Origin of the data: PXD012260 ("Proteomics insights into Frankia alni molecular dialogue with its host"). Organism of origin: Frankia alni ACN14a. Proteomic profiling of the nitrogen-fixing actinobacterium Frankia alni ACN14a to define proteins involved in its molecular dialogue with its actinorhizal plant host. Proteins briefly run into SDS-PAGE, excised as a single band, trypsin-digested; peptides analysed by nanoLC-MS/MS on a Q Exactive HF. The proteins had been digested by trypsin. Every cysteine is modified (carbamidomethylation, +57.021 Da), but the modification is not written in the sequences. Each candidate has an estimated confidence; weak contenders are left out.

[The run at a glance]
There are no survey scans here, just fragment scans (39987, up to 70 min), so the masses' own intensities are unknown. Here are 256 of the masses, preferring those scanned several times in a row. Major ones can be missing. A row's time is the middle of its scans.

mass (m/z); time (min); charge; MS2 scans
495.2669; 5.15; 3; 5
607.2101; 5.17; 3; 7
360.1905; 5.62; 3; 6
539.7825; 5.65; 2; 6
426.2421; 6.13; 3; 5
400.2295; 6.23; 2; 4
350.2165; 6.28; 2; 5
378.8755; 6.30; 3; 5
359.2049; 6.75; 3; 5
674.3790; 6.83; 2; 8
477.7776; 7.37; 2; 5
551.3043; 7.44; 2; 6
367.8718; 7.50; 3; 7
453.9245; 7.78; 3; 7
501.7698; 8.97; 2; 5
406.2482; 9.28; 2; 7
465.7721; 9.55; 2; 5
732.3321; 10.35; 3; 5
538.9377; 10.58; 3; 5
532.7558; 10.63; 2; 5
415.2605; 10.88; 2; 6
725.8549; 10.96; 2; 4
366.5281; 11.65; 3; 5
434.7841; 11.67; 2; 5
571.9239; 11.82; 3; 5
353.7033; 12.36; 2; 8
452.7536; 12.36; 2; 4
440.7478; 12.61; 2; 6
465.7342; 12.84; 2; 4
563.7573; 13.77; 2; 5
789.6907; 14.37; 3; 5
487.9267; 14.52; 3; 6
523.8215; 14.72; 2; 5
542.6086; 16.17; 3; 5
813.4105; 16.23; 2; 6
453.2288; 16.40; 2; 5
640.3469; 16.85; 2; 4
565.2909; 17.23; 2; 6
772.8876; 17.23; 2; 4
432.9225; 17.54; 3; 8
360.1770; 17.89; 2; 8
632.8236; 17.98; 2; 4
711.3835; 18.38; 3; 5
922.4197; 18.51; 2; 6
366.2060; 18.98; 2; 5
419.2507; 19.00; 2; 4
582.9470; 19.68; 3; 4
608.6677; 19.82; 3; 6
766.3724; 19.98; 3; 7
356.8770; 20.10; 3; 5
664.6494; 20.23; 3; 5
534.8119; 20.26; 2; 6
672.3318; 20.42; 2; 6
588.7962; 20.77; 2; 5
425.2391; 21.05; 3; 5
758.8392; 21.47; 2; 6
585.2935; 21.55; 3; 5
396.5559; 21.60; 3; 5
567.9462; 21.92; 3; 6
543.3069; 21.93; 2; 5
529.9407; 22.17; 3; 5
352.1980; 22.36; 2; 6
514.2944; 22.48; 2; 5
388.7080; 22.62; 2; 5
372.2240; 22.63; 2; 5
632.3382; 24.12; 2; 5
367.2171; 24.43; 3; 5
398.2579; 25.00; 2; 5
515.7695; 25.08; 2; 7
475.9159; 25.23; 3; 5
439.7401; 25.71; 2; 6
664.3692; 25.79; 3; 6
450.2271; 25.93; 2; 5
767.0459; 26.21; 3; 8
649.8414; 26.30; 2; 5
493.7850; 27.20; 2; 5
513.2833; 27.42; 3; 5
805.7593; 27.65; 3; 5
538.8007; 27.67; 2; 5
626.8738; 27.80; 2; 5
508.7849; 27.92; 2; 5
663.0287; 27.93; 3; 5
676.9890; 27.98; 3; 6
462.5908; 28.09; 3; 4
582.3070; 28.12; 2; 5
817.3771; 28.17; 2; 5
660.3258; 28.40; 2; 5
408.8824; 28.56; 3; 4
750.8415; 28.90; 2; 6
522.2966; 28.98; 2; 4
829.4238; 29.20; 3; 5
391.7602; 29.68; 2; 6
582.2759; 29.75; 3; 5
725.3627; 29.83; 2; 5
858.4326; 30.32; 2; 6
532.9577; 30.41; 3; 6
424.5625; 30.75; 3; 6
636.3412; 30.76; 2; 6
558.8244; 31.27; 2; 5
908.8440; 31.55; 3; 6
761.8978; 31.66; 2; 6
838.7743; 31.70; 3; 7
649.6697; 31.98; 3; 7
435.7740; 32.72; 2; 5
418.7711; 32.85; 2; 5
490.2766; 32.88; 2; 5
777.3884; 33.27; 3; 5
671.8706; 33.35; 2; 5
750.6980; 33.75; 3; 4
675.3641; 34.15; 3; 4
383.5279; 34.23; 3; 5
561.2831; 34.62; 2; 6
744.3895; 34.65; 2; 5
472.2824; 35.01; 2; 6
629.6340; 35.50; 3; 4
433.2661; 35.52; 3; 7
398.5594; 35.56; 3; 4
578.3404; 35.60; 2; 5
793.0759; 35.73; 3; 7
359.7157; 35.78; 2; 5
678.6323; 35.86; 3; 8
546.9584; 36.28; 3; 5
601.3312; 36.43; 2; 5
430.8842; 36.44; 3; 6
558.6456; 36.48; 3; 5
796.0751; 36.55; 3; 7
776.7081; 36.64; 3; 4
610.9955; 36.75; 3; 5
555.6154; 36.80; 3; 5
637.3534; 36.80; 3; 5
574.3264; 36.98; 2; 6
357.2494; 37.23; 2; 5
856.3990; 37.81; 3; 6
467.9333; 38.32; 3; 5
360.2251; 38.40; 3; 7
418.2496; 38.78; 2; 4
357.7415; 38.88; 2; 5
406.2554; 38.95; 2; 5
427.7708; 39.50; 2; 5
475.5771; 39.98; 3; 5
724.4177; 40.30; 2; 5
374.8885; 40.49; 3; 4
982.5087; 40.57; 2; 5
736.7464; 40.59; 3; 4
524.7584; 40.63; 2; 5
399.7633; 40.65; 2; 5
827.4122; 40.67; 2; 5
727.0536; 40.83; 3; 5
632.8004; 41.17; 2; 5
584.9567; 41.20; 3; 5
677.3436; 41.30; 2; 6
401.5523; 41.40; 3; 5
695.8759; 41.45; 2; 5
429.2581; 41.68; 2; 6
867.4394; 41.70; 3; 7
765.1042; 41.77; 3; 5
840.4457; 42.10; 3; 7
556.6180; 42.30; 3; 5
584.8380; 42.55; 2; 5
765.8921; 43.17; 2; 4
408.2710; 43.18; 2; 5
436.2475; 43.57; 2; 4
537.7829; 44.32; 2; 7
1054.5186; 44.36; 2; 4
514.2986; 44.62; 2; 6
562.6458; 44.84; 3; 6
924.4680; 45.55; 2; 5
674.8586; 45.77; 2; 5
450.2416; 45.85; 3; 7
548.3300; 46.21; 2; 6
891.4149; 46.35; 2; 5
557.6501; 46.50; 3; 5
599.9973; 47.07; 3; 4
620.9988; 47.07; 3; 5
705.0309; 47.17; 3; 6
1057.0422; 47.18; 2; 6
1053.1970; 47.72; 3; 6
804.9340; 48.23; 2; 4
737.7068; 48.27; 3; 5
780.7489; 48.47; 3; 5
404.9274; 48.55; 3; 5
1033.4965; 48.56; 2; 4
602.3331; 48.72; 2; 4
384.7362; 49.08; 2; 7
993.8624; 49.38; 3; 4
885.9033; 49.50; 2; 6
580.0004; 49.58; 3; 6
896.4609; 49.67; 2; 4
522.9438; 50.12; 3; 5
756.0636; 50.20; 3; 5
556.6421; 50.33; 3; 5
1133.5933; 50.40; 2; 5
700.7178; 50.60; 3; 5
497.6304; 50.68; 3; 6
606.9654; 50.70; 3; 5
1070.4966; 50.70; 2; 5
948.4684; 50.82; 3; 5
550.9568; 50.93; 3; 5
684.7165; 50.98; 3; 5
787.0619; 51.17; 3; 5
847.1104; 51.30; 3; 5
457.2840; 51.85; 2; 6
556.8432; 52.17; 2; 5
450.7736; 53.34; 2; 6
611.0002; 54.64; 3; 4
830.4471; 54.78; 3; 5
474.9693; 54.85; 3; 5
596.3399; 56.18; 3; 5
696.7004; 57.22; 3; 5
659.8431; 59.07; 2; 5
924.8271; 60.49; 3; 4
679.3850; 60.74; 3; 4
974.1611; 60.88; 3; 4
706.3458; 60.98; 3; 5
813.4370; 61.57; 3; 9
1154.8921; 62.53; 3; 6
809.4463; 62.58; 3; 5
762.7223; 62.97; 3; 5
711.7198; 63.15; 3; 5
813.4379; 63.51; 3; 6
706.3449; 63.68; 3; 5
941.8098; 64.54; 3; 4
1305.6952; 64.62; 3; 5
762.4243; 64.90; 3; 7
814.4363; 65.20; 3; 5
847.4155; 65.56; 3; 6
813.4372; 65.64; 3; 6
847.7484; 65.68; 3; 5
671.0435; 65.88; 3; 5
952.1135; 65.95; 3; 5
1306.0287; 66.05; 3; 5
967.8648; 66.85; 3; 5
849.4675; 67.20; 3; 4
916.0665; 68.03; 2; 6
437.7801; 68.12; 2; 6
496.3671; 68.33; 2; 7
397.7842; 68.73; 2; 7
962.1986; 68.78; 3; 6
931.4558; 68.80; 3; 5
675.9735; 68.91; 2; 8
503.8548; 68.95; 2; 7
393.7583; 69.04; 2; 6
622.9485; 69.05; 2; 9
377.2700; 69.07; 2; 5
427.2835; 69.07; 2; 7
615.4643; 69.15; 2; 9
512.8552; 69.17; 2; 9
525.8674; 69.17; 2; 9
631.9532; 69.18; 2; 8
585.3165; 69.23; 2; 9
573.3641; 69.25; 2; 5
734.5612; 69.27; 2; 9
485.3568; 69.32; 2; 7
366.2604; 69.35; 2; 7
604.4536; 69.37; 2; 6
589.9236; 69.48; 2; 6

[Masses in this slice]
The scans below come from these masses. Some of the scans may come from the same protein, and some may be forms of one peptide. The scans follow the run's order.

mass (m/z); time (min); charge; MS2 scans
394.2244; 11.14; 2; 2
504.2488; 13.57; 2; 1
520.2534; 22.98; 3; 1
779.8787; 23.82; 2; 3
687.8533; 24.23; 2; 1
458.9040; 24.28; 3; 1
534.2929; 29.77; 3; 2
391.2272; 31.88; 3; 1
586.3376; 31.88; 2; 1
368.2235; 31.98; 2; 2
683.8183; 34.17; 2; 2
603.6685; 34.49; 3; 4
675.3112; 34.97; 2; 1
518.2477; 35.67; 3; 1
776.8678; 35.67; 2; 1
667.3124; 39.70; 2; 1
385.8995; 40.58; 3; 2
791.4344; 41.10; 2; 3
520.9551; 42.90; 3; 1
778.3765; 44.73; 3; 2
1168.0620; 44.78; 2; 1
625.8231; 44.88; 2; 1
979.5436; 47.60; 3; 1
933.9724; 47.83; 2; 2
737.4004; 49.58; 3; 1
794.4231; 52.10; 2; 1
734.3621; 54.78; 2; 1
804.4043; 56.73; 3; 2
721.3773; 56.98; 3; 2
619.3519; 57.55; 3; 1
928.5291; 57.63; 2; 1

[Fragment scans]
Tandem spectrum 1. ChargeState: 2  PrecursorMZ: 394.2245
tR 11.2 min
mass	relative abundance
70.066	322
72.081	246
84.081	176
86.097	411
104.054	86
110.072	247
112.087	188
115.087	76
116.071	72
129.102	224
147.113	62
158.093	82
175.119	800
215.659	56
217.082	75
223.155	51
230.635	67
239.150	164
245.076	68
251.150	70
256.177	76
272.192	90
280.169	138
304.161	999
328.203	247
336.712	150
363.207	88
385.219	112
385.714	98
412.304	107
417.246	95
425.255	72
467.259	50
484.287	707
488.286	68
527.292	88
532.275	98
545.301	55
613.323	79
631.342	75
Candidate: KQAGVER
Probability: 90%
From: Epimerase/dehydratase (FRAAL6256, Q0RCE6)
Labelled peaks: y2 = 304.161 | y1 = 175.119 | b5 = 484.287 | V immonium = 72.081 | R-NH3 immonium = 112.087 | K-NH3 immonium = 84.081 | b2-H2O = 239.150 | b4 = 385.219 | prec-NH3(2+) = 385.714 | y1-NH3 = 158.093 | b5-NH3 = 467.259

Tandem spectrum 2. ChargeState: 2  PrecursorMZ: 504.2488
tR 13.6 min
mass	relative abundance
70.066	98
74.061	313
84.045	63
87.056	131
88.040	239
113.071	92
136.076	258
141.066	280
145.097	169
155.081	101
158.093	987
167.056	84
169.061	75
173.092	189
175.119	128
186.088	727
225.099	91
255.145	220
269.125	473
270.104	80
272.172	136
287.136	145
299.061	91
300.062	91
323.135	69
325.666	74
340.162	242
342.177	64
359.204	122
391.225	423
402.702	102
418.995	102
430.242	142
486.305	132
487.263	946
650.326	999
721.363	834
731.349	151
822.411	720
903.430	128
Candidate: NATAYGASPR
Probability: 99%
From: Epimerase/dehydratase (FRAAL6256, Q0RCE6)
Labelled peaks: y6 = 650.326 | a2 = 158.093 | y5 = 487.263 | y7 = 721.363 | b2 = 186.088 | y8 = 822.411 | b3-H2O = 269.125 | T immonium = 74.061 | Y immonium = 136.076 | b4-H2O = 340.162 | y2-NH3 = 255.145 | internal AT = 173.092 | internal AT-CO = 145.097 | b3 = 287.136 | y4 = 430.242 | y2 = 272.172 | a1 = 87.056 | y1 = 175.119 | y3 = 359.204 | y8-H2O(2+) = 402.702 | internal AT-H2O = 155.081 | P immonium = 70.066 | b2-NH3 = 169.061 | y6(2+) = 325.666 | y3-NH3 = 342.177

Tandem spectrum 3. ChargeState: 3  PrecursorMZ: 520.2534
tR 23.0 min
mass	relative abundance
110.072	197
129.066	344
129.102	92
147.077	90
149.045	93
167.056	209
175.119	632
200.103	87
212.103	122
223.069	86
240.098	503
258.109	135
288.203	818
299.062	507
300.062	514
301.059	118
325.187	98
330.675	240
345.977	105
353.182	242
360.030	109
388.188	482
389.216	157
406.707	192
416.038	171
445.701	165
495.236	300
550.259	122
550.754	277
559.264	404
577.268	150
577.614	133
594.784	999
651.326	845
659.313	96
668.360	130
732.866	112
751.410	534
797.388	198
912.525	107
Candidate: EQLAQVDDRDVDR
Probability: 99%
From: Signal recognition particle protein (ffh, Q0RDP1)
Labelled peaks: y10(2+) = 594.784 | y11(2+) = 651.326 | y1 = 175.119 | b2-H2O = 240.098 | y6(2+) = 388.188 | y9(2+) = 559.264 | y8(2+) = 495.236 | y9-NH3(2+) = 550.754 | b3-H2O = 353.182 | y5(2+) = 330.675 | y7(2+) = 445.701 | y3 = 389.216 | b2 = 258.109 | y9-H2O(2+) = 550.259 | internal AQ = 200.103

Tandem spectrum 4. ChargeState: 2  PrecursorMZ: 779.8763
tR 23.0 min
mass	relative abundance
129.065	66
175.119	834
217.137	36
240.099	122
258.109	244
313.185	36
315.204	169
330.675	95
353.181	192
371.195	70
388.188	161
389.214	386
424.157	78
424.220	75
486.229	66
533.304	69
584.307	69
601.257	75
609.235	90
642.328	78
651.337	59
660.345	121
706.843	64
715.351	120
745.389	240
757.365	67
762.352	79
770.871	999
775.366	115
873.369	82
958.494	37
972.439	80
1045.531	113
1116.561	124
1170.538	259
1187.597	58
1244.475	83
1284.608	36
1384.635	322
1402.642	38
The same neutral mass as scan 3, at another charge and at about the same time. Shared peaks include scan 3's b2, y1, y3 and y6(2+).
Candidate: EQLAQVDDRDVDR
Probability: 99%
From: Signal recognition particle protein (ffh, Q0RDP1)
Labelled peaks: prec-H2O(2+) = 770.871 | y1 = 175.119 | y3 = 389.214 | b12 = 1384.635 | b10 = 1170.538 | b2 = 258.109 | b3-H2O = 353.181 | y6(2+) = 388.188 | b2-H2O = 240.099 | y5 = 660.345 | y12(2+) = 715.351 | y6 = 775.366 | y7-NH3 = 873.369 | y8-NH3 = 972.439 | y5-H2O = 642.328 | b4-H2O = 424.220 | b3 = 371.195 | y6-H2O = 757.365 | y4-H2O = 486.229 | y12-NH3(2+) = 706.843 | internal QLA = 313.185 | y11-NH3 = 1284.608

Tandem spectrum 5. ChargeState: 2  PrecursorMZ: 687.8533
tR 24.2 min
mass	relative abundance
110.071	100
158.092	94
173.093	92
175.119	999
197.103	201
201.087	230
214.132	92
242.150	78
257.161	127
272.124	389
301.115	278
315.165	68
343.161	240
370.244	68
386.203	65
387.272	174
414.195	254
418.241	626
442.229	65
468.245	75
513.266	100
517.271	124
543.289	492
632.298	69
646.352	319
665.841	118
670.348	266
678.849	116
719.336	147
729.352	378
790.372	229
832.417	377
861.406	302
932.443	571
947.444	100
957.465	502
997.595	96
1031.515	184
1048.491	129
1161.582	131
Candidate: GRLTDADIDATAR
Probability: 99%
From: Signal recognition particle protein (ffh, Q0RDP1)
Labelled peaks: y1 = 175.119 | y4 = 418.241 | b9 = 957.465 | b5 = 543.289 | b7 = 729.352 | y8 = 832.417 | y6 = 646.352 | b2-NH3 = 197.103 | y11 = 1161.582 | y10 = 1048.491 | prec-H2O(2+) = 678.849 | y9 = 947.444 | y1-NH3 = 158.092 | internal AT = 173.093 | b2 = 214.132 | y6-NH3(2+) = 315.165

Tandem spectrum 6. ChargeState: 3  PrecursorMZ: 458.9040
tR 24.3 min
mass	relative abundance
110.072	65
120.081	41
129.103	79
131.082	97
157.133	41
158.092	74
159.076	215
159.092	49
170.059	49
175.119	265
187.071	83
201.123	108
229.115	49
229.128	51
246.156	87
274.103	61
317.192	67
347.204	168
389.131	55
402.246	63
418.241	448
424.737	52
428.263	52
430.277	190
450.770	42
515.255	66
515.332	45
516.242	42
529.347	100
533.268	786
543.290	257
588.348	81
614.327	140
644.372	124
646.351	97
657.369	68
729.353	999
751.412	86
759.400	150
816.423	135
Same neutral mass as scan 5, in a different charge state and at about the same time. The peaks in common include scan 5's b5, b7, y1, y4 and y6.
Candidate: GRLTDADIDATAR
Probability: 99%
From: Signal recognition particle protein (ffh, Q0RDP1)
Labelled peaks: b7 = 729.353 | y5 = 533.268 | y4 = 418.241 | y1 = 175.119 | b5 = 543.290 | internal DA-CO = 159.076 | y3 = 347.204 | b6 = 614.327 | y6 = 646.351 | y2 = 246.156 | internal DA = 187.071 | y1-NH3 = 158.092 | y5-H2O = 515.255 | b4 = 428.263 | y2-NH3 = 229.128 | y5-NH3 = 516.242

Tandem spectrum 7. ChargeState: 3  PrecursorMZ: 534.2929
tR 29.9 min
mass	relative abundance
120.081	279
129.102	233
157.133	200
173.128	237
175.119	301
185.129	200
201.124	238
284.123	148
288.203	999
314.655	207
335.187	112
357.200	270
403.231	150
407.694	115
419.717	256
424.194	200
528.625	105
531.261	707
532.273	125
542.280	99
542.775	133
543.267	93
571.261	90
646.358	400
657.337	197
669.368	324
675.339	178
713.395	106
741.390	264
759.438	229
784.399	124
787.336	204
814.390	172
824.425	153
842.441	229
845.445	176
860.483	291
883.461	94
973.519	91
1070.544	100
Candidate: GTDRTPLTLDKDLR
Probability: 99%
From: Epimerase/dehydratase (FRAAL6256, Q0RCE6)
Labelled peaks: y2 = 288.203 | b5 = 531.261 | y5 = 646.358 | y1 = 175.119 | y7 = 860.483 | b7 = 741.390 | y6 = 759.438 | b8 = 842.441 | b6(2+) = 314.655 | b12(2+) = 657.337 | b8-H2O = 824.425 | y3 = 403.231 | y12-NH3(2+) = 713.395 | prec-NH3(3+) = 528.625 | b10 = 1070.544

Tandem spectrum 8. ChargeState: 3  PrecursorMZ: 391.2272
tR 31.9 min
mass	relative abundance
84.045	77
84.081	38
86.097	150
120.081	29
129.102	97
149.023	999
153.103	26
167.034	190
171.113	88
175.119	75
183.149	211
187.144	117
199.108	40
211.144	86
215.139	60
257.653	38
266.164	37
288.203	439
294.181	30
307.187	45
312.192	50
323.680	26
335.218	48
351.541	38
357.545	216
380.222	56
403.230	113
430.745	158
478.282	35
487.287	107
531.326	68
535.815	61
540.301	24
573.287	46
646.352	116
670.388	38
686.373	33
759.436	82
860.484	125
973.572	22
Compared with scan 7, the neutral mass is about 429.20 Da lighter. Shared peaks include scan 7's y1, y2, y3, y5, y6 and y7. Shifted by that mass: that scan's b7 to 312.192 (b3 here).
Candidate: TPLTLDKDLR
Probability: 99%
From: Epimerase/dehydratase (FRAAL6256, Q0RCE6)
Labelled peaks: y2 = 288.203 | y9(3+) = 357.545 | internal PL-CO = 183.149 | y7(2+) = 430.745 | L/I immonium = 86.097 | y7 = 860.484 | internal LT-CO = 187.144 | y5 = 646.352 | y3 = 403.230 | y8(2+) = 487.287 | a2 = 171.113 | internal PL = 211.144 | y6 = 759.436 | y1 = 175.119 | y4 = 531.326 | y9(2+) = 535.815 | internal LT = 215.139 | y6(2+) = 380.222 | b3 = 312.192 | b2 = 199.108 | K-NH3 immonium = 84.081 | y4-NH3(2+) = 257.653 | y4(2+) = 266.164 | y8-H2O(2+) = 478.282 | b3-H2O = 294.181 | y5(2+) = 323.680 | internal PLTLD = 540.301 | y8 = 973.572

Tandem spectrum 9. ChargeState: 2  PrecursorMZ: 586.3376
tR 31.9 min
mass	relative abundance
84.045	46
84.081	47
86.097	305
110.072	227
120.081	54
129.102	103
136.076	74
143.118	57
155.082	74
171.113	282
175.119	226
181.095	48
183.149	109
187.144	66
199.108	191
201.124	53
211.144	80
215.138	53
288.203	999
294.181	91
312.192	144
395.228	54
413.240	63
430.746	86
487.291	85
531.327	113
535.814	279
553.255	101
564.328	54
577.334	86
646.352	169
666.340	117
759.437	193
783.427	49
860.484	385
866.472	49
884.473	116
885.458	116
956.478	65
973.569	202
The same neutral mass as scan 8, at another charge and at about the same time. Recurring here: scan 8's y4, y5, y6, y7, y7(2+), y8, y8(2+) and y9(2+).
Candidate: TPLTLDKDLR
Probability: 99%
From: Epimerase/dehydratase (FRAAL6256, Q0RCE6)
Labelled peaks: y2 = 288.203 | y7 = 860.484 | L/I immonium = 86.097 | a2 = 171.113 | y9(2+) = 535.814 | y1 = 175.119 | y8 = 973.569 | y6 = 759.437 | b2 = 199.108 | y5 = 646.352 | b3 = 312.192 | b8 = 884.473 | y4 = 531.327 | internal PL-CO = 183.149 | b3-H2O = 294.181 | prec-H2O(2+) = 577.334 | y7(2+) = 430.746 | y8(2+) = 487.291 | internal PL = 211.144 | internal LT-CO = 187.144 | b4 = 413.240 | b4-H2O = 395.228 | internal LT = 215.138 | b2-H2O = 181.095 | K-NH3 immonium = 84.081

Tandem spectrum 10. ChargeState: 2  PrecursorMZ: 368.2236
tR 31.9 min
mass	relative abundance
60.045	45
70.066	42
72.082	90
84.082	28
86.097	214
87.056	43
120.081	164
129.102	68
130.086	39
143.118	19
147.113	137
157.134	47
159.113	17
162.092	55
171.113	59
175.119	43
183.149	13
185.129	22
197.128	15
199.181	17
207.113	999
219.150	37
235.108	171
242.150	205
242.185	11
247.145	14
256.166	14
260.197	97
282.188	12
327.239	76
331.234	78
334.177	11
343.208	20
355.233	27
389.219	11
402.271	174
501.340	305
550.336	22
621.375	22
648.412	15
Candidate: SFVAAIK
Probability: 99%
From: Signal recognition particle protein (ffh, Q0RDP1)
Labelled peaks: a2 = 207.113 | y5 = 501.340 | L/I immonium = 86.097 | internal VAA = 242.150 | y4 = 402.271 | b2 = 235.108 | F immonium = 120.081 | y1 = 147.113 | y2 = 260.197 | V immonium = 72.082 | y3 = 331.234 | y1-H2O = 129.102 | internal VA = 171.113 | internal AI-CO = 157.134 | a1 = 60.045 | y1-NH3 = 130.086 | internal FV-CO = 219.150 | K-NH3 immonium = 84.082 | internal VAAI = 355.233 | internal AI = 185.129 | internal VA-CO = 143.118 | y6 = 648.412 | internal AAI = 256.166 | internal FV = 247.145 | y2-H2O = 242.185 | internal FVAA = 389.219 | b3 = 334.177

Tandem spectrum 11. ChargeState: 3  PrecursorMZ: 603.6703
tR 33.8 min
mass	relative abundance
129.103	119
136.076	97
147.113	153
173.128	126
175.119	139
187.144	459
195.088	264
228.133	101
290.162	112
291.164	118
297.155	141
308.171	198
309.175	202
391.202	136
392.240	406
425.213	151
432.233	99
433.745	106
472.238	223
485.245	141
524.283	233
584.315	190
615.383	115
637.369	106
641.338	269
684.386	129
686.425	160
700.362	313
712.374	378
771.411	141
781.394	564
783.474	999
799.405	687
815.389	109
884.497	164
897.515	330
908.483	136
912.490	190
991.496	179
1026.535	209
Candidate: ARGAEVGASLNPAQQVIK
Probability: 99%
From: Signal recognition particle protein (ffh, Q0RDP1)
Labelled peaks: y7 = 783.474 | b9 = 799.405 | b9-H2O = 781.394 | y7(2+) = 392.240 | b8 = 712.374 | y8 = 897.515 | b7 = 641.338 | internal PAQQV = 524.283 | b11 = 1026.535 | b10 = 912.490 | b6 = 584.315 | a10 = 884.497 | y6 = 686.425 | y1 = 147.113 | internal PAQQ = 425.213 | a9 = 771.411 | internal PAQ = 297.155 | b5 = 485.245 | b9-H2O(2+) = 391.202 | y1-H2O = 129.103 | y5 = 615.383 | internal PAQQVI = 637.369 | internal LN = 228.133

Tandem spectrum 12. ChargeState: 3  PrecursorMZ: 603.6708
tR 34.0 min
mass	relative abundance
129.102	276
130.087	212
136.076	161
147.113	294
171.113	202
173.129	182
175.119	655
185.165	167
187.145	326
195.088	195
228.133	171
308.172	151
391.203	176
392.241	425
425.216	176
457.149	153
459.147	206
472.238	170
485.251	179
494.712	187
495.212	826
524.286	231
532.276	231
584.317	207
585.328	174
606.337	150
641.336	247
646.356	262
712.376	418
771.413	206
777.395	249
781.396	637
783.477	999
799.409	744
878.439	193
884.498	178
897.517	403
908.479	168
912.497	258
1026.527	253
The same precursor as scan 11 and at about the same time. The peaks in common include scan 11's b8, b9, b10, b11, y1, y7, y7(2+) and y8.
Candidate: ARGAEVGASLNPAQQVIK
Probability: 90%
From: Signal recognition particle protein (ffh, Q0RDP1)
Labelled peaks: y7 = 783.477 | b9 = 799.409 | b9-H2O = 781.396 | y7(2+) = 392.241 | b8 = 712.376 | y8 = 897.517 | y1 = 147.113 | y1-H2O = 129.102 | b10 = 912.497 | b11 = 1026.527 | b7 = 641.336 | internal PAQQV = 524.286 | y1-NH3 = 130.087 | b6 = 584.317 | a9 = 771.413 | b5 = 485.251 | a10 = 884.498 | internal PAQQ = 425.216 | b9-H2O(2+) = 391.203 | internal LN = 228.133

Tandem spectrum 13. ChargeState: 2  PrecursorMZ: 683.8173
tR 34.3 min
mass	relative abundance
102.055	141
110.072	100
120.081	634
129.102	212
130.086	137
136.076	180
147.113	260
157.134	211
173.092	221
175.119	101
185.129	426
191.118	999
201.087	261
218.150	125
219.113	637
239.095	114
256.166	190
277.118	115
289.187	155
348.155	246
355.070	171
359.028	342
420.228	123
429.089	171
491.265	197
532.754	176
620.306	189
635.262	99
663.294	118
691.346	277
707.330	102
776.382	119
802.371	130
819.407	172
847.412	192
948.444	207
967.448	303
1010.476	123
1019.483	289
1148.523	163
Candidate: AFEAEQAEAMAAK
Probability: 99%
From: Signal recognition particle protein (ffh, Q0RDP1)
Labelled peaks: a2 = 191.118 | b2 = 219.113 | F immonium = 120.081 | y10 = 1019.483 | y7 = 691.346 | internal EA = 201.087 | y1 = 147.113 | b3 = 348.155 | internal EA-CO = 173.092 | y1-H2O = 129.102 | y9 = 948.444 | y5 = 491.265 | y6 = 620.306 | y8 = 819.407 | y11 = 1148.523 | y3 = 289.187 | E immonium = 102.055 | y1-NH3 = 130.086 | y8-NH3 = 802.371 | y2 = 218.150 | y4 = 420.228 | internal FE = 277.118

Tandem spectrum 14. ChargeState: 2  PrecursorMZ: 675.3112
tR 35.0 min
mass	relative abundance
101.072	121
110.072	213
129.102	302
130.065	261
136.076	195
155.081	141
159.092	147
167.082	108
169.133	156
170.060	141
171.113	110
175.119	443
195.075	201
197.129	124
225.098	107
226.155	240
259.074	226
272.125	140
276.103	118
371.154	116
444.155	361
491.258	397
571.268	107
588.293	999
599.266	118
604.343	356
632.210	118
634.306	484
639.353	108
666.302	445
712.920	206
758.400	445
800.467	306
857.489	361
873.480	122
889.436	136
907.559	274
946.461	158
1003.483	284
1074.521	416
Candidate: QM[+15.9949]AGGMGLPGGMAR
Probability: 99%
From: Signal recognition particle protein (ffh, Q0RDP1)
Labelled peaks: y6 = 588.293 | prec-H2O(2+) = 666.302 | y8 = 758.400 | y1 = 175.119 | y12 = 1074.521 | b5-NH3 = 444.155 | y11 = 1003.483 | b2-NH3 = 259.074 | y10 = 946.461 | internal PG = 155.081 | y9 = 889.436 | a1 = 101.072 | b2 = 276.103 | internal GL = 171.113 | y6-NH3 = 571.268

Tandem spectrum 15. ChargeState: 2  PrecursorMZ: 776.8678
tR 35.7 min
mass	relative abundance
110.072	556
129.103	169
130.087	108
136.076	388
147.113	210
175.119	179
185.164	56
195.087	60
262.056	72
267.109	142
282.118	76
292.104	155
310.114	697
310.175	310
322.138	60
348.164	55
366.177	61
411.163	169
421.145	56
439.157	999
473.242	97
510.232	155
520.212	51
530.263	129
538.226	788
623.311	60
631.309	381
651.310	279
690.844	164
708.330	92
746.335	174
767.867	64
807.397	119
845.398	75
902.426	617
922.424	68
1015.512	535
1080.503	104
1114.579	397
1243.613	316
Candidate: DGHEVIGVDTGYYK
Probability: 99%
From: Epimerase/dehydratase (FRAAL6256, Q0RCE6)
Labelled peaks: b4 = 439.157 | b5 = 538.226 | b3 = 310.114 | y8 = 902.426 | H immonium = 110.072 | y9 = 1015.512 | y10 = 1114.579 | Y immonium = 136.076 | y5 = 631.309 | y11 = 1243.613 | y2 = 310.175 | b6 = 651.310 | y1 = 147.113 | y6 = 746.335 | a4 = 411.163 | y1-H2O = 129.103 | y12(2+) = 690.844 | b3-H2O = 292.104 | a5 = 510.232 | internal HE = 267.109 | y4 = 530.263 | b8 = 807.397 | y1-NH3 = 130.087 | b11 = 1080.503 | y3 = 473.242 | b7 = 708.330 | a3 = 282.118 | y7 = 845.398 | b9 = 922.424 | prec-H2O(2+) = 767.867 | internal HEV = 366.177 | internal TGY = 322.138 | a6 = 623.311 | internal GH = 195.087 | b4-H2O = 421.145 | internal HEV-H2O = 348.164 | b5-H2O = 520.212

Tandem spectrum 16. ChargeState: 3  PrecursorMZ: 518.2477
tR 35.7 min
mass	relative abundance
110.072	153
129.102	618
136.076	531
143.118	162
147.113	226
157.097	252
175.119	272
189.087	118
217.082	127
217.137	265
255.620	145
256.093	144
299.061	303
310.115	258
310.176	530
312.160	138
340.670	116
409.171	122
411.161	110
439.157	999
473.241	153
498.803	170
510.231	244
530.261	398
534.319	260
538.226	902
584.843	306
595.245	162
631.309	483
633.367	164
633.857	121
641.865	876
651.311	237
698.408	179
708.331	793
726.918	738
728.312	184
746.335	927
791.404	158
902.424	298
Same neutral mass as scan 15, in a different charge state and at about the same time. The peaks in common include that scan's b7, y1, y2, y3, y4, y5, y6 and y8.
Candidate: DGHEVIGVDTGYYK
Probability: 99%
From: Epimerase/dehydratase (FRAAL6256, Q0RCE6)
Labelled peaks: b4 = 439.157 | y6 = 746.335 | b5 = 538.226 | b7 = 708.331 | y1-H2O = 129.102 | Y immonium = 136.076 | y2 = 310.176 | y5 = 631.309 | y4 = 530.261 | y8 = 902.424 | b3 = 310.115 | internal GV = 157.097 | a5 = 510.231 | b6 = 651.311 | y1 = 147.113 | H immonium = 110.072 | y3 = 473.241 | internal DT = 217.082 | internal DT-CO = 189.087 | a4 = 411.161

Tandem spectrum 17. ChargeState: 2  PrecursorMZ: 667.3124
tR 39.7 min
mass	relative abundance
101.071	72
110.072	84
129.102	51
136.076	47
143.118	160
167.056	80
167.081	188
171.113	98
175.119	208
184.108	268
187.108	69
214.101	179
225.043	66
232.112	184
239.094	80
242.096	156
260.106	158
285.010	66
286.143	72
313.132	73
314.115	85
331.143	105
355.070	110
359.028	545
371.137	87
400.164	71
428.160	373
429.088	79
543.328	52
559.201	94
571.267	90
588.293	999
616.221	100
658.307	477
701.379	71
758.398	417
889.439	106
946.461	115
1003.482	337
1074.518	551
Compared with scan 14, this peptide measures about 16.00 Da lighter. Shared peaks include that scan's y1, y6, y8, y9, y10, y11 and y12. Shifted by that mass: scan 14's b2 to 260.106.
Candidate: QMAGGMGLPGGMAR
Probability: 99%
From: Signal recognition particle protein (ffh, Q0RDP1)
Labelled peaks: y6 = 588.293 | y12 = 1074.518 | prec-H2O(2+) = 658.307 | y8 = 758.398 | b5-NH3 = 428.160 | y11 = 1003.482 | y1 = 175.119 | a2 = 232.112 | internal GL-CO = 143.118 | b2 = 260.106 | b2-H2O = 242.096 | y10 = 946.461 | y9 = 889.439 | b3 = 331.143 | b7-NH3 = 616.221 | internal GL = 171.113 | b6-NH3 = 559.201 | y6-NH3 = 571.267 | b4-NH3 = 371.137 | b3-NH3 = 314.115 | b3-H2O = 313.132 | a1 = 101.071 | y7 = 701.379

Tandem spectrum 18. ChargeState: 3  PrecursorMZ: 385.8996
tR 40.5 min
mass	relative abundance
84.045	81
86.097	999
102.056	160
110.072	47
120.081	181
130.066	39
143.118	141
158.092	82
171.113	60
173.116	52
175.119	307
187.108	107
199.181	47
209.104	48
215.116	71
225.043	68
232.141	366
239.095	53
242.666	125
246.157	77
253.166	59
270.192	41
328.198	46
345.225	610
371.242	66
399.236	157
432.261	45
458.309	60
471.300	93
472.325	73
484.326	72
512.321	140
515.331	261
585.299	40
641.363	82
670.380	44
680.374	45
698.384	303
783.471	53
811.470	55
Candidate: DVDRVVAIIR
Probability: 90%
From: Signal recognition particle protein (ffh, Q0RDP1)
Labelled peaks: L/I immonium = 86.097 | y1 = 175.119 | y9-NH3(2+) = 512.321 | a2 = 187.108 | y8(2+) = 471.300 | y1-NH3 = 158.092 | y4 = 472.325 | y2-H2O = 270.192 | b5 = 585.299

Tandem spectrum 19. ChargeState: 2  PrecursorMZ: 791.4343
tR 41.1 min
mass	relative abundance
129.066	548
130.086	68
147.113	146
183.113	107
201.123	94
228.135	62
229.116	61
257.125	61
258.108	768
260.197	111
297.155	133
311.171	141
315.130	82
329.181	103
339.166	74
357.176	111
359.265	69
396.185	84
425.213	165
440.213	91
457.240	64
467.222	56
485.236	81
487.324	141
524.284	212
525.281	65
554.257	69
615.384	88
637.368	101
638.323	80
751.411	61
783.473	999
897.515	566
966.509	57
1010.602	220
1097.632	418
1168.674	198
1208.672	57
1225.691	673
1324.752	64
Compared with scan 11, this peptide measures about 227.14 Da lighter. Shared peaks include that scan's y1, y5, y7 and y8. Moved by the same mass: that scan's b5 to 258.108 (b3 here), b6 to 357.176 (b4 here), b8 to 485.236 (b6 here).
Candidate: GAEVGASLNPAQQVIK
Probability: 99%
From: Signal recognition particle protein (ffh, Q0RDP1)
Labelled peaks: y7 = 783.473 | b3 = 258.108 | y12 = 1225.691 | y8 = 897.515 | b2 = 129.066 | y10 = 1097.632 | y9 = 1010.602 | internal PAQQV = 524.284 | y11 = 1168.674 | internal PAQQ = 425.213 | y1 = 147.113 | y4 = 487.324 | internal PAQ = 297.155 | b4 = 357.176 | y2 = 260.197 | internal SL-H2O = 183.113 | a4 = 329.181 | internal PAQQVI = 637.368 | internal SL = 201.123 | y5 = 615.384 | b5-H2O = 396.185 | b6 = 485.236 | b4-H2O = 339.166 | b7-H2O = 554.257 | y3 = 359.265 | y1-NH3 = 130.086 | y13 = 1324.752 | a6 = 457.240 | internal LN = 228.135 | internal EV = 229.116 | internal QQ = 257.125 | y12-NH3 = 1208.672 | b6-H2O = 467.222

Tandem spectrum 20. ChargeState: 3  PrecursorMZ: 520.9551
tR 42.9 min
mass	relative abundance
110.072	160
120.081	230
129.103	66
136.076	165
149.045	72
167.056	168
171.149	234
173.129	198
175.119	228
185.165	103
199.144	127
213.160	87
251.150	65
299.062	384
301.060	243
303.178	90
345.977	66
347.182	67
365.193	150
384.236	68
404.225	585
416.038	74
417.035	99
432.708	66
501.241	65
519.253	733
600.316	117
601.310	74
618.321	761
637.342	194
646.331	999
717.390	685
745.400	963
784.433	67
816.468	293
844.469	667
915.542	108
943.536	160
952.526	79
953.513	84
Candidate: RQVFDVVVVDTAGR
Probability: 99%
From: Signal recognition particle protein (ffh, Q0RDP1)
Labelled peaks: b5 = 646.331 | b6 = 745.400 | y6 = 618.321 | y5 = 519.253 | y7 = 717.390 | b7 = 844.469 | y4 = 404.225 | a7 = 816.468 | internal VV-CO = 171.149 | F immonium = 120.081 | y1 = 175.119 | b8 = 943.536 | internal VV = 199.144 | y6-H2O = 600.316 | a8 = 915.542 | y3 = 303.178 | b3 = 384.236 | y5-H2O = 501.241

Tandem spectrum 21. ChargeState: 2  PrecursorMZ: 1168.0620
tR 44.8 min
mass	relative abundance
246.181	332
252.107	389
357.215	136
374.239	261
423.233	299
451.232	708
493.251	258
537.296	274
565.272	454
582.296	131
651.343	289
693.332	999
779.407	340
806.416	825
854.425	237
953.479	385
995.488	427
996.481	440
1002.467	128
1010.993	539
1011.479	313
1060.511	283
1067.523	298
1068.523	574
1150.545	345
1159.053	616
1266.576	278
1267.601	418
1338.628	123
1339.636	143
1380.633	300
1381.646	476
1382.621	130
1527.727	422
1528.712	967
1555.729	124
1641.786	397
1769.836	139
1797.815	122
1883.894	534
Candidate: DVVHNQIFN[+0.9840]VGDSEQNYQVK picked at isotope +1
Probability: 65%
Next best: DVVHNQIFNVGDSEQNYQVK picked at isotope +2 (25%)
A deamidated peptide is hard to tell from a heavier isotope of the unmodified one.
From: Epimerase/dehydratase (FRAAL6256, Q0RCE6)
Labelled peaks under the best match: b6 = 693.332 | y13 = 1528.712 | b7 = 806.416 | b4 = 451.232 | prec-NH3(2+) = 1159.053 | b9 = 1068.523 | y16 = 1883.894 | y12 = 1381.646 | b5 = 565.272 | y8 = 995.488 | y14 = 1641.786 | b8 = 953.479 | b10-NH3 = 1150.545 | y6 = 779.407 | y2 = 246.181 | a4 = 423.233 | y5 = 651.343 | y18(2+) = 1060.511 | y11 = 1266.576 | y4 = 537.296 | y3 = 374.239 | internal HNQI = 493.251 | b12 = 1339.636 | y15 = 1769.836 | y3-NH3 = 357.215 | y17-NH3(2+) = 1002.467 | b14 = 1555.729 | b16 = 1797.815

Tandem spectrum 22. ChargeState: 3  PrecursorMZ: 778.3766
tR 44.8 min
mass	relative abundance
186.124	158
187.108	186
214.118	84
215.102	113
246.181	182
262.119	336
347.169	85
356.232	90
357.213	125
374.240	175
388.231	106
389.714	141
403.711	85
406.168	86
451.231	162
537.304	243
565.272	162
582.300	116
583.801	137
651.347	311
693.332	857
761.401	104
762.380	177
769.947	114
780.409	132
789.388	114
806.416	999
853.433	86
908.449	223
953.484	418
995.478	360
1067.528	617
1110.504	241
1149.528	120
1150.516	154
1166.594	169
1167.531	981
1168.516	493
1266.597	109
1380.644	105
Candidate: DVVHNQIFNVGDSEQNYQVK
Probability: 99%
From: Epimerase/dehydratase (FRAAL6256, Q0RCE6)
Labelled peaks: b7 = 806.416 | y10 = 1167.531 | b6 = 693.332 | b9 = 1067.528 | b8 = 953.484 | y8 = 995.478 | internal FN = 262.119 | y5 = 651.347 | y4 = 537.304 | y9 = 1110.504 | y7 = 908.449 | a2 = 187.108 | y2 = 246.181 | y6-NH3 = 762.380 | y3 = 374.240 | b10 = 1166.594 | b4 = 451.231 | b5 = 565.272 | internal NV-CO = 186.124 | b10(2+) = 583.801 | y3-NH3 = 357.213 | y10-H2O = 1149.528 | b7-NH3 = 789.388 | b2 = 215.102 | y11 = 1266.597 | y12 = 1380.644 | y3-H2O = 356.232 | b6(2+) = 347.169 | b7(2+) = 403.711 | internal NV = 214.118

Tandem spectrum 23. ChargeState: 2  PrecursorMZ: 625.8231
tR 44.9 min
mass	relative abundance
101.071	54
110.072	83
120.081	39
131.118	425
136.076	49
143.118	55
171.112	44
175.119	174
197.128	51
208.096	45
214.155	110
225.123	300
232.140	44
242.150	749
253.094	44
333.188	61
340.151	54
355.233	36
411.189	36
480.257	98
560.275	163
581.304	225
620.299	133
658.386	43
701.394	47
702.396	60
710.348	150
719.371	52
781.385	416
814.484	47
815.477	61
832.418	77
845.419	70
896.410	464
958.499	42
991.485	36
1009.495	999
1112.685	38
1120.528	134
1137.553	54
Candidate: IQLDAETFTGR
Probability: 99%
From: Epimerase/dehydratase (FRAAL6256, Q0RCE6)
Labelled peaks: y9 = 1009.495 | b2 = 242.150 | y8 = 896.410 | y7 = 781.385 | b2-NH3 = 225.123 | y5 = 581.304 | y1 = 175.119 | y10-H2O(2+) = 560.275 | y6 = 710.348 | y10-NH3 = 1120.528 | a2 = 214.155 | y4 = 480.257 | y3 = 333.188 | y10 = 1137.553 | Q immonium = 101.071 | y2 = 232.140 | F immonium = 120.081 | y9-H2O = 991.485 | b3 = 355.233

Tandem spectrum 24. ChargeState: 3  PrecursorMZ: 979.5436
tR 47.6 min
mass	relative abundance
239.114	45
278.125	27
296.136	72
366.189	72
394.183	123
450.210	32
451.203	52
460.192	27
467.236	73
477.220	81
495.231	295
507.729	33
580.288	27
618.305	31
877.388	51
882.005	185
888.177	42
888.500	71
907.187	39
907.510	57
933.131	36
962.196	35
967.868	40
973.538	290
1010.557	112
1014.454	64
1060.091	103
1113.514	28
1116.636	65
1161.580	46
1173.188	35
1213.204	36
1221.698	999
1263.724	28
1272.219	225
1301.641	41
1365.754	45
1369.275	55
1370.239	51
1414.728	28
Candidate: AQGHTPLLVAADLQRPNAVNQLQVVGAR
Probability: 90%
From: Signal recognition particle protein (ffh, Q0RDP1)
Labelled peaks: y23(2+) = 1221.698 | b5 = 495.231 | prec-H2O(3+) = 973.538 | y24(2+) = 1272.219 | y16(2+) = 882.005 | b4 = 394.183 | y19(2+) = 1010.557 | y20(2+) = 1060.091 | b5-H2O = 477.220 | a5 = 467.236 | internal GHT = 296.136 | a4 = 366.189 | y21(2+) = 1116.636 | y26(2+) = 1369.275 | y13 = 1365.754 | b3-H2O = 239.114 | y23-NH3(2+) = 1213.204 | y22(2+) = 1173.188 | y24-NH3(2+) = 1263.724 | internal GHT-H2O = 278.125

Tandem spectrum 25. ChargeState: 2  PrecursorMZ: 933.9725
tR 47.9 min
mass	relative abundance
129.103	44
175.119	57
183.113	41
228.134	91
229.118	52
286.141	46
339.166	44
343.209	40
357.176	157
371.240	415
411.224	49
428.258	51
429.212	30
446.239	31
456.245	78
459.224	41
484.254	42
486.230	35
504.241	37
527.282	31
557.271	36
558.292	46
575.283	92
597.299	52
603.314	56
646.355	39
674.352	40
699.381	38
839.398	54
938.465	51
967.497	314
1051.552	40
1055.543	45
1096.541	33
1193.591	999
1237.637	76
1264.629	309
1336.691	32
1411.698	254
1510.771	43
Candidate: AGVEVFAPEPGNGVGDPVR
Probability: 99%
From: Signal recognition particle protein (ffh, Q0RDP1)
Labelled peaks: y12 = 1193.591 | y3 = 371.240 | y10 = 967.497 | y13 = 1264.629 | y14 = 1411.698 | b4 = 357.176 | b3 = 228.134 | b5 = 456.245 | y1 = 175.119 | b6 = 603.314 | internal VE = 229.118 | y12(2+) = 597.299 | internal GVE = 286.141 | b4-H2O = 339.166 | y15 = 1510.771 | y10(2+) = 484.254 | b7 = 674.352 | a7 = 646.355 | y7 = 699.381 | y11 = 1096.541

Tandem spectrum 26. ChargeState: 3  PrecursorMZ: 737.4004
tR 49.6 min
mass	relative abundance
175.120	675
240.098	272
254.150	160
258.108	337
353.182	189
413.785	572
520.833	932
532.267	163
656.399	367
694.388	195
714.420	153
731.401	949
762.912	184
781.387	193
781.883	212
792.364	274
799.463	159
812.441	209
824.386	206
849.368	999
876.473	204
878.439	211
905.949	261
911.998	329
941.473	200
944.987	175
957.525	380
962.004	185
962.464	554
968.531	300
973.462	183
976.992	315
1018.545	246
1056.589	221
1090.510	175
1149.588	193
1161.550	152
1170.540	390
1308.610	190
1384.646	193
Against scan 3, the neutral mass is about 651.44 Da heavier. The peaks in common include that scan's b2 and y1. Moved by the same mass, divided by the ion's charge: scan 3's y5(2+) to 656.399 (y11(2+) here).
Candidate: EQLAQVDDRDVDRVVAIIR
Probability: 90%
From: Signal recognition particle protein (ffh, Q0RDP1)
Labelled peaks: prec-H2O(3+) = 731.401 | y9(2+) = 520.833 | y1 = 175.120 | y7(2+) = 413.785 | b10 = 1170.540 | y11(2+) = 656.399 | b2 = 258.108 | y16-NH3(2+) = 911.998 | y17-NH3(2+) = 968.531 | b2-H2O = 240.098 | b18(2+) = 1018.545 | y14-NH3(2+) = 812.441 | y15-NH3(2+) = 876.473 | y18(3+) = 694.388 | b12 = 1384.646 | b3-H2O = 353.182 | b17(2+) = 962.004 | y13-NH3(2+) = 762.912

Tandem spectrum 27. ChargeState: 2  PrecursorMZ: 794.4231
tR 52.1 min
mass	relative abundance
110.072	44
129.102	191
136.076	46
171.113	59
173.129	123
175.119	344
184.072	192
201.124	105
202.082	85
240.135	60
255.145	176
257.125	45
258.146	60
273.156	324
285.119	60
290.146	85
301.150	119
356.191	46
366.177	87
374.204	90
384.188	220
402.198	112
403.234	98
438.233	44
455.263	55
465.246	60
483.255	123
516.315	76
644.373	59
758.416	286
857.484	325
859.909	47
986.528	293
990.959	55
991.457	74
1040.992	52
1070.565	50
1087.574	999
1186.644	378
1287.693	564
Candidate: GSGVTVTEVNQLLDR
Probability: 99%
From: Signal recognition particle protein (ffh, Q0RDP1)
Labelled peaks: y9 = 1087.574 | y11 = 1287.693 | y10 = 1186.644 | y1 = 175.119 | y7 = 857.484 | a4 = 273.156 | y8 = 986.528 | y6 = 758.416 | b5-H2O = 384.188 | b3-H2O = 184.072 | b6-H2O = 483.255 | internal VT-CO = 173.129 | b4 = 301.150 | b5 = 402.198 | internal VT = 201.124 | y3 = 403.234 | a5 = 374.204 | y2 = 290.146 | b3 = 202.082 | y4 = 516.315 | internal GVT = 258.146 | internal GVT-H2O = 240.135 | y5 = 644.373 | internal VNQL = 455.263 | internal NQL = 356.191

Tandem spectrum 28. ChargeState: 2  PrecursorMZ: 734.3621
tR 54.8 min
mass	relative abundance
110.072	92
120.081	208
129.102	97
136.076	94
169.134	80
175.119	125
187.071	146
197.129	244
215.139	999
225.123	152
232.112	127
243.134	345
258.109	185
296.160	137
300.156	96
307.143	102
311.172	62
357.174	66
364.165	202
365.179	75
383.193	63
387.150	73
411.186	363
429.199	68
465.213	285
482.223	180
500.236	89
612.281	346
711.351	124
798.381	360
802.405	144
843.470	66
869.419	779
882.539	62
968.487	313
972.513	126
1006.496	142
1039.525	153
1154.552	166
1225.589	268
Candidate: EIADAVASVFTGCK
Probability: 99%
From: Epimerase/dehydratase (FRAAL6256, Q0RCE6)
Labelled peaks: a2 = 215.139 | y8 = 869.419 | b4-H2O = 411.186 | y7 = 798.381 | y5 = 612.281 | b2 = 243.134 | y9 = 968.487 | y4 = 465.213 | y12 = 1225.589 | F immonium = 120.081 | y3 = 364.165 | internal ADA = 258.109 | b5-H2O = 482.223 | y11 = 1154.552 | y10 = 1039.525 | b2-H2O = 225.123 | internal AD = 187.071 | b3-H2O = 296.160 | y6 = 711.351 | y2 = 307.143 | y1-H2O = 129.102 | internal IAD = 300.156 | b5 = 500.236 | b4 = 429.199

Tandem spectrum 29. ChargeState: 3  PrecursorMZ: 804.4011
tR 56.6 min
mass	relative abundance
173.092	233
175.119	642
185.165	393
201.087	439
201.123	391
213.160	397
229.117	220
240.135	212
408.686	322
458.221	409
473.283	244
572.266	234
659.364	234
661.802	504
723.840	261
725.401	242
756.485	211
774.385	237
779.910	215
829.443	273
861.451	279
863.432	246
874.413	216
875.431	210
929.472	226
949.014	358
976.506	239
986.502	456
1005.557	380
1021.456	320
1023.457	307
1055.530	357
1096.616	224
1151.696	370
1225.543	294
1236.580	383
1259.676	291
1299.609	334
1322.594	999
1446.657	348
Candidate: VSFDKIANTLPGFSCDWNALR
Probability: 90%
From: Epimerase/dehydratase (FRAAL6256, Q0RCE6)
Labelled peaks: y11 = 1322.594 | y1 = 175.119 | y11(2+) = 661.802 | y8 = 1021.456 | y10 = 1225.543 | y4 = 473.283 | b9 = 976.506 | y6 = 774.385 | y5 = 659.364

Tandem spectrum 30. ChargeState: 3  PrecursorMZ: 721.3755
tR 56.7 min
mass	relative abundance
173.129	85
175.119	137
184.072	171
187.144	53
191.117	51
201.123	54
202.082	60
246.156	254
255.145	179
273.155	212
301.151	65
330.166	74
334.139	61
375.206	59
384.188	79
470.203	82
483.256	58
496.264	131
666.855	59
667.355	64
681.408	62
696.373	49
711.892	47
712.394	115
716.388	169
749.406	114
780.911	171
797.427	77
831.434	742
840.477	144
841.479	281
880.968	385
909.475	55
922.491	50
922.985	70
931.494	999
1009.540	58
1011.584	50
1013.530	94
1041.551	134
Relative to scan 27, this peptide measures about 574.27 Da heavier. Shared peaks include that scan's b3, b4 and y1.
Candidate: GSGVTVTEVNQLLDRFAEAR
Probability: 99%
From: Signal recognition particle protein (ffh, Q0RDP1)
Labelled peaks: y16(2+) = 931.494 | y14(2+) = 831.434 | y15(2+) = 880.968 | y2 = 246.156 | a4 = 273.155 | y13(2+) = 780.911 | b3-H2O = 184.072 | y12(2+) = 716.388 | y1 = 175.119 | y6 = 749.406 | internal VT-CO = 173.129 | b5-H2O = 384.188 | internal VTE = 330.166 | y16-NH3(2+) = 922.985 | b4 = 301.151 | y11(2+)+i = 667.355 | b3 = 202.082 | y11(2+) = 666.855 | y18(2+) = 1009.540 | b6-H2O = 483.256 | internal VT = 201.123 | y16-H2O(2+) = 922.491

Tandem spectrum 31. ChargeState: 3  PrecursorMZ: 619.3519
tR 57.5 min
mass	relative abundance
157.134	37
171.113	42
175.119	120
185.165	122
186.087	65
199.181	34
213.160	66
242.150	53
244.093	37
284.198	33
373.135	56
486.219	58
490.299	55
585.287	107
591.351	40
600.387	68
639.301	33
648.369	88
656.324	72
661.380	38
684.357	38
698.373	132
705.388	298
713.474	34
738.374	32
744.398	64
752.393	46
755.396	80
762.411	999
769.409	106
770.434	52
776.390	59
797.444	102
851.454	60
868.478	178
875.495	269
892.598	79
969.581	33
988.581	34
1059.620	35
Candidate: IVNEELVAILGGGTTTLR
Probability: 99%
From: Signal recognition particle protein (ffh, Q0RDP1)
Labelled peaks: y8 = 762.411 | y7 = 705.388 | y9 = 875.495 | b8 = 868.478 | b6 = 698.373 | a2 = 185.165 | y1 = 175.119 | b5 = 585.287 | b7 = 797.444 | y6 = 648.369 | b2 = 213.160 | y8-H2O = 744.398 | b8-NH3 = 851.454 | internal NEEL = 486.219 | internal NEE = 373.135 | y4 = 490.299 | internal VA = 171.113 | y5 = 591.351 | internal NE = 244.093 | y11 = 1059.620 | y10 = 988.581 | internal LVA = 284.198

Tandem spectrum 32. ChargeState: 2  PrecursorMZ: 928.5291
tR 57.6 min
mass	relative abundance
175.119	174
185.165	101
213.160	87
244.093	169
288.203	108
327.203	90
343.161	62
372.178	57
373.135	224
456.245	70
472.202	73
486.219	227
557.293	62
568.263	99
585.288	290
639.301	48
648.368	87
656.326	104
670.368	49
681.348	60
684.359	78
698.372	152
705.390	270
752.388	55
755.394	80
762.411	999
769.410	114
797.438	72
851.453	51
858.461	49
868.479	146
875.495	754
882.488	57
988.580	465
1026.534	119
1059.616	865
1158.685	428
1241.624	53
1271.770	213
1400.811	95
The same neutral mass as scan 31, at another charge and at about the same time. The peaks in common include that scan's b8, y1, y6, y7, y8, y9, y10 and y11.
Candidate: IVNEELVAILGGGTTTLR
Probability: 99%
From: Signal recognition particle protein (ffh, Q0RDP1)
Labelled peaks: y8 = 762.411 | y11 = 1059.616 | y9 = 875.495 | y10 = 988.580 | y12 = 1158.685 | b5 = 585.288 | y7 = 705.390 | internal NEEL = 486.219 | internal NEE = 373.135 | y13 = 1271.770 | y1 = 175.119 | internal NE = 244.093 | b6 = 698.372 | b8 = 868.479 | y2 = 288.203 | a2 = 185.165 | b5-NH3 = 568.263 | y14 = 1400.811 | b3 = 327.203 | b2 = 213.160 | y6 = 648.368 | internal VNEE = 472.202 | b7 = 797.438 | b4 = 456.245 | a5 = 557.293 | internal VNE = 343.161 | b6-NH3 = 681.348 | internal EEL = 372.178 | b8-NH3 = 851.453 | y9-NH3 = 858.461

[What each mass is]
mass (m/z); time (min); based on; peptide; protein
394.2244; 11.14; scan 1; KQAGVER; Epimerase/dehydratase (Q0RCE6)
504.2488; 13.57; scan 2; NATAYGASPR; Epimerase/dehydratase (Q0RCE6)
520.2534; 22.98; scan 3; EQLAQVDDRDVDR; ffh
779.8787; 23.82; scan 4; EQLAQVDDRDVDR; ffh
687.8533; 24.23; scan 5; GRLTDADIDATAR; ffh
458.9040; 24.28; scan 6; GRLTDADIDATAR; ffh
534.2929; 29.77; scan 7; GTDRTPLTLDKDLR; Epimerase/dehydratase (Q0RCE6)
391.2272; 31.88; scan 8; TPLTLDKDLR; Epimerase/dehydratase (Q0RCE6)
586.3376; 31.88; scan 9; TPLTLDKDLR; Epimerase/dehydratase (Q0RCE6)
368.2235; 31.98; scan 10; SFVAAIK; ffh
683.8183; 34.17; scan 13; AFEAEQAEAMAAK; ffh
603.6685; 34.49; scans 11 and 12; ARGAEVGASLNPAQQVIK; ffh
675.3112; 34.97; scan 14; QM[+15.9949]AGGMGLPGGMAR; ffh
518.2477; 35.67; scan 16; DGHEVIGVDTGYYK; Epimerase/dehydratase (Q0RCE6)
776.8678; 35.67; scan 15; DGHEVIGVDTGYYK; Epimerase/dehydratase (Q0RCE6)
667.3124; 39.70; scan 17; QMAGGMGLPGGMAR; ffh
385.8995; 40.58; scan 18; DVDRVVAIIR; ffh
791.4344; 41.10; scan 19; GAEVGASLNPAQQVIK; ffh
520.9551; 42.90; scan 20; RQVFDVVVVDTAGR; ffh
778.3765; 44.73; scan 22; DVVHNQIFNVGDSEQNYQVK; Epimerase/dehydratase (Q0RCE6)
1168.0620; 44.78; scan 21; DVVHNQIFN[+0.9840]VGDSEQNYQVK picked at isotope +1 (uncertain); Epimerase/dehydratase (Q0RCE6)
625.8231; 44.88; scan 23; IQLDAETFTGR; Epimerase/dehydratase (Q0RCE6)
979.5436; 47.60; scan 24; AQGHTPLLVAADLQRPNAVNQLQVVGAR; ffh
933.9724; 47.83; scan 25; AGVEVFAPEPGNGVGDPVR; ffh
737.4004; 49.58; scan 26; EQLAQVDDRDVDRVVAIIR; ffh
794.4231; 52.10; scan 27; GSGVTVTEVNQLLDR; ffh
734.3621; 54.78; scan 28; EIADAVASVFTGCK; Epimerase/dehydratase (Q0RCE6)
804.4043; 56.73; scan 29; VSFDKIANTLPGFSCDWNALR; Epimerase/dehydratase (Q0RCE6)
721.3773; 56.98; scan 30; GSGVTVTEVNQLLDRFAEAR; ffh
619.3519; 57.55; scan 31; IVNEELVAILGGGTTTLR; ffh
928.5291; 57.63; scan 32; IVNEELVAILGGGTTTLR; ffh

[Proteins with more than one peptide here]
- Scans 1, 2, 7, 8, 9, 15, 16, 21, 22, 23, 28 and 29: 9 peptides of Epimerase/dehydratase (FRAAL6256, Q0RCE6). These scans cover residues 21-34, 41-54, 102-108, 164-173, 224-257, 272-292 and 304-314 of its 340 residues.
- Scans 3, 4, 5, 6, 10, 11, 12, 13, 14, 17, 18, 19, 20, 24, 25, 26, 27, 30, 31 and 32: 15 peptides of Signal recognition particle protein (ffh, Q0RDP1). These scans cover residues 20-32, 50-56, 59-94, 126-172, 183-196, 312-324, 363-381, 405-424 and 429-442 of its 517 residues.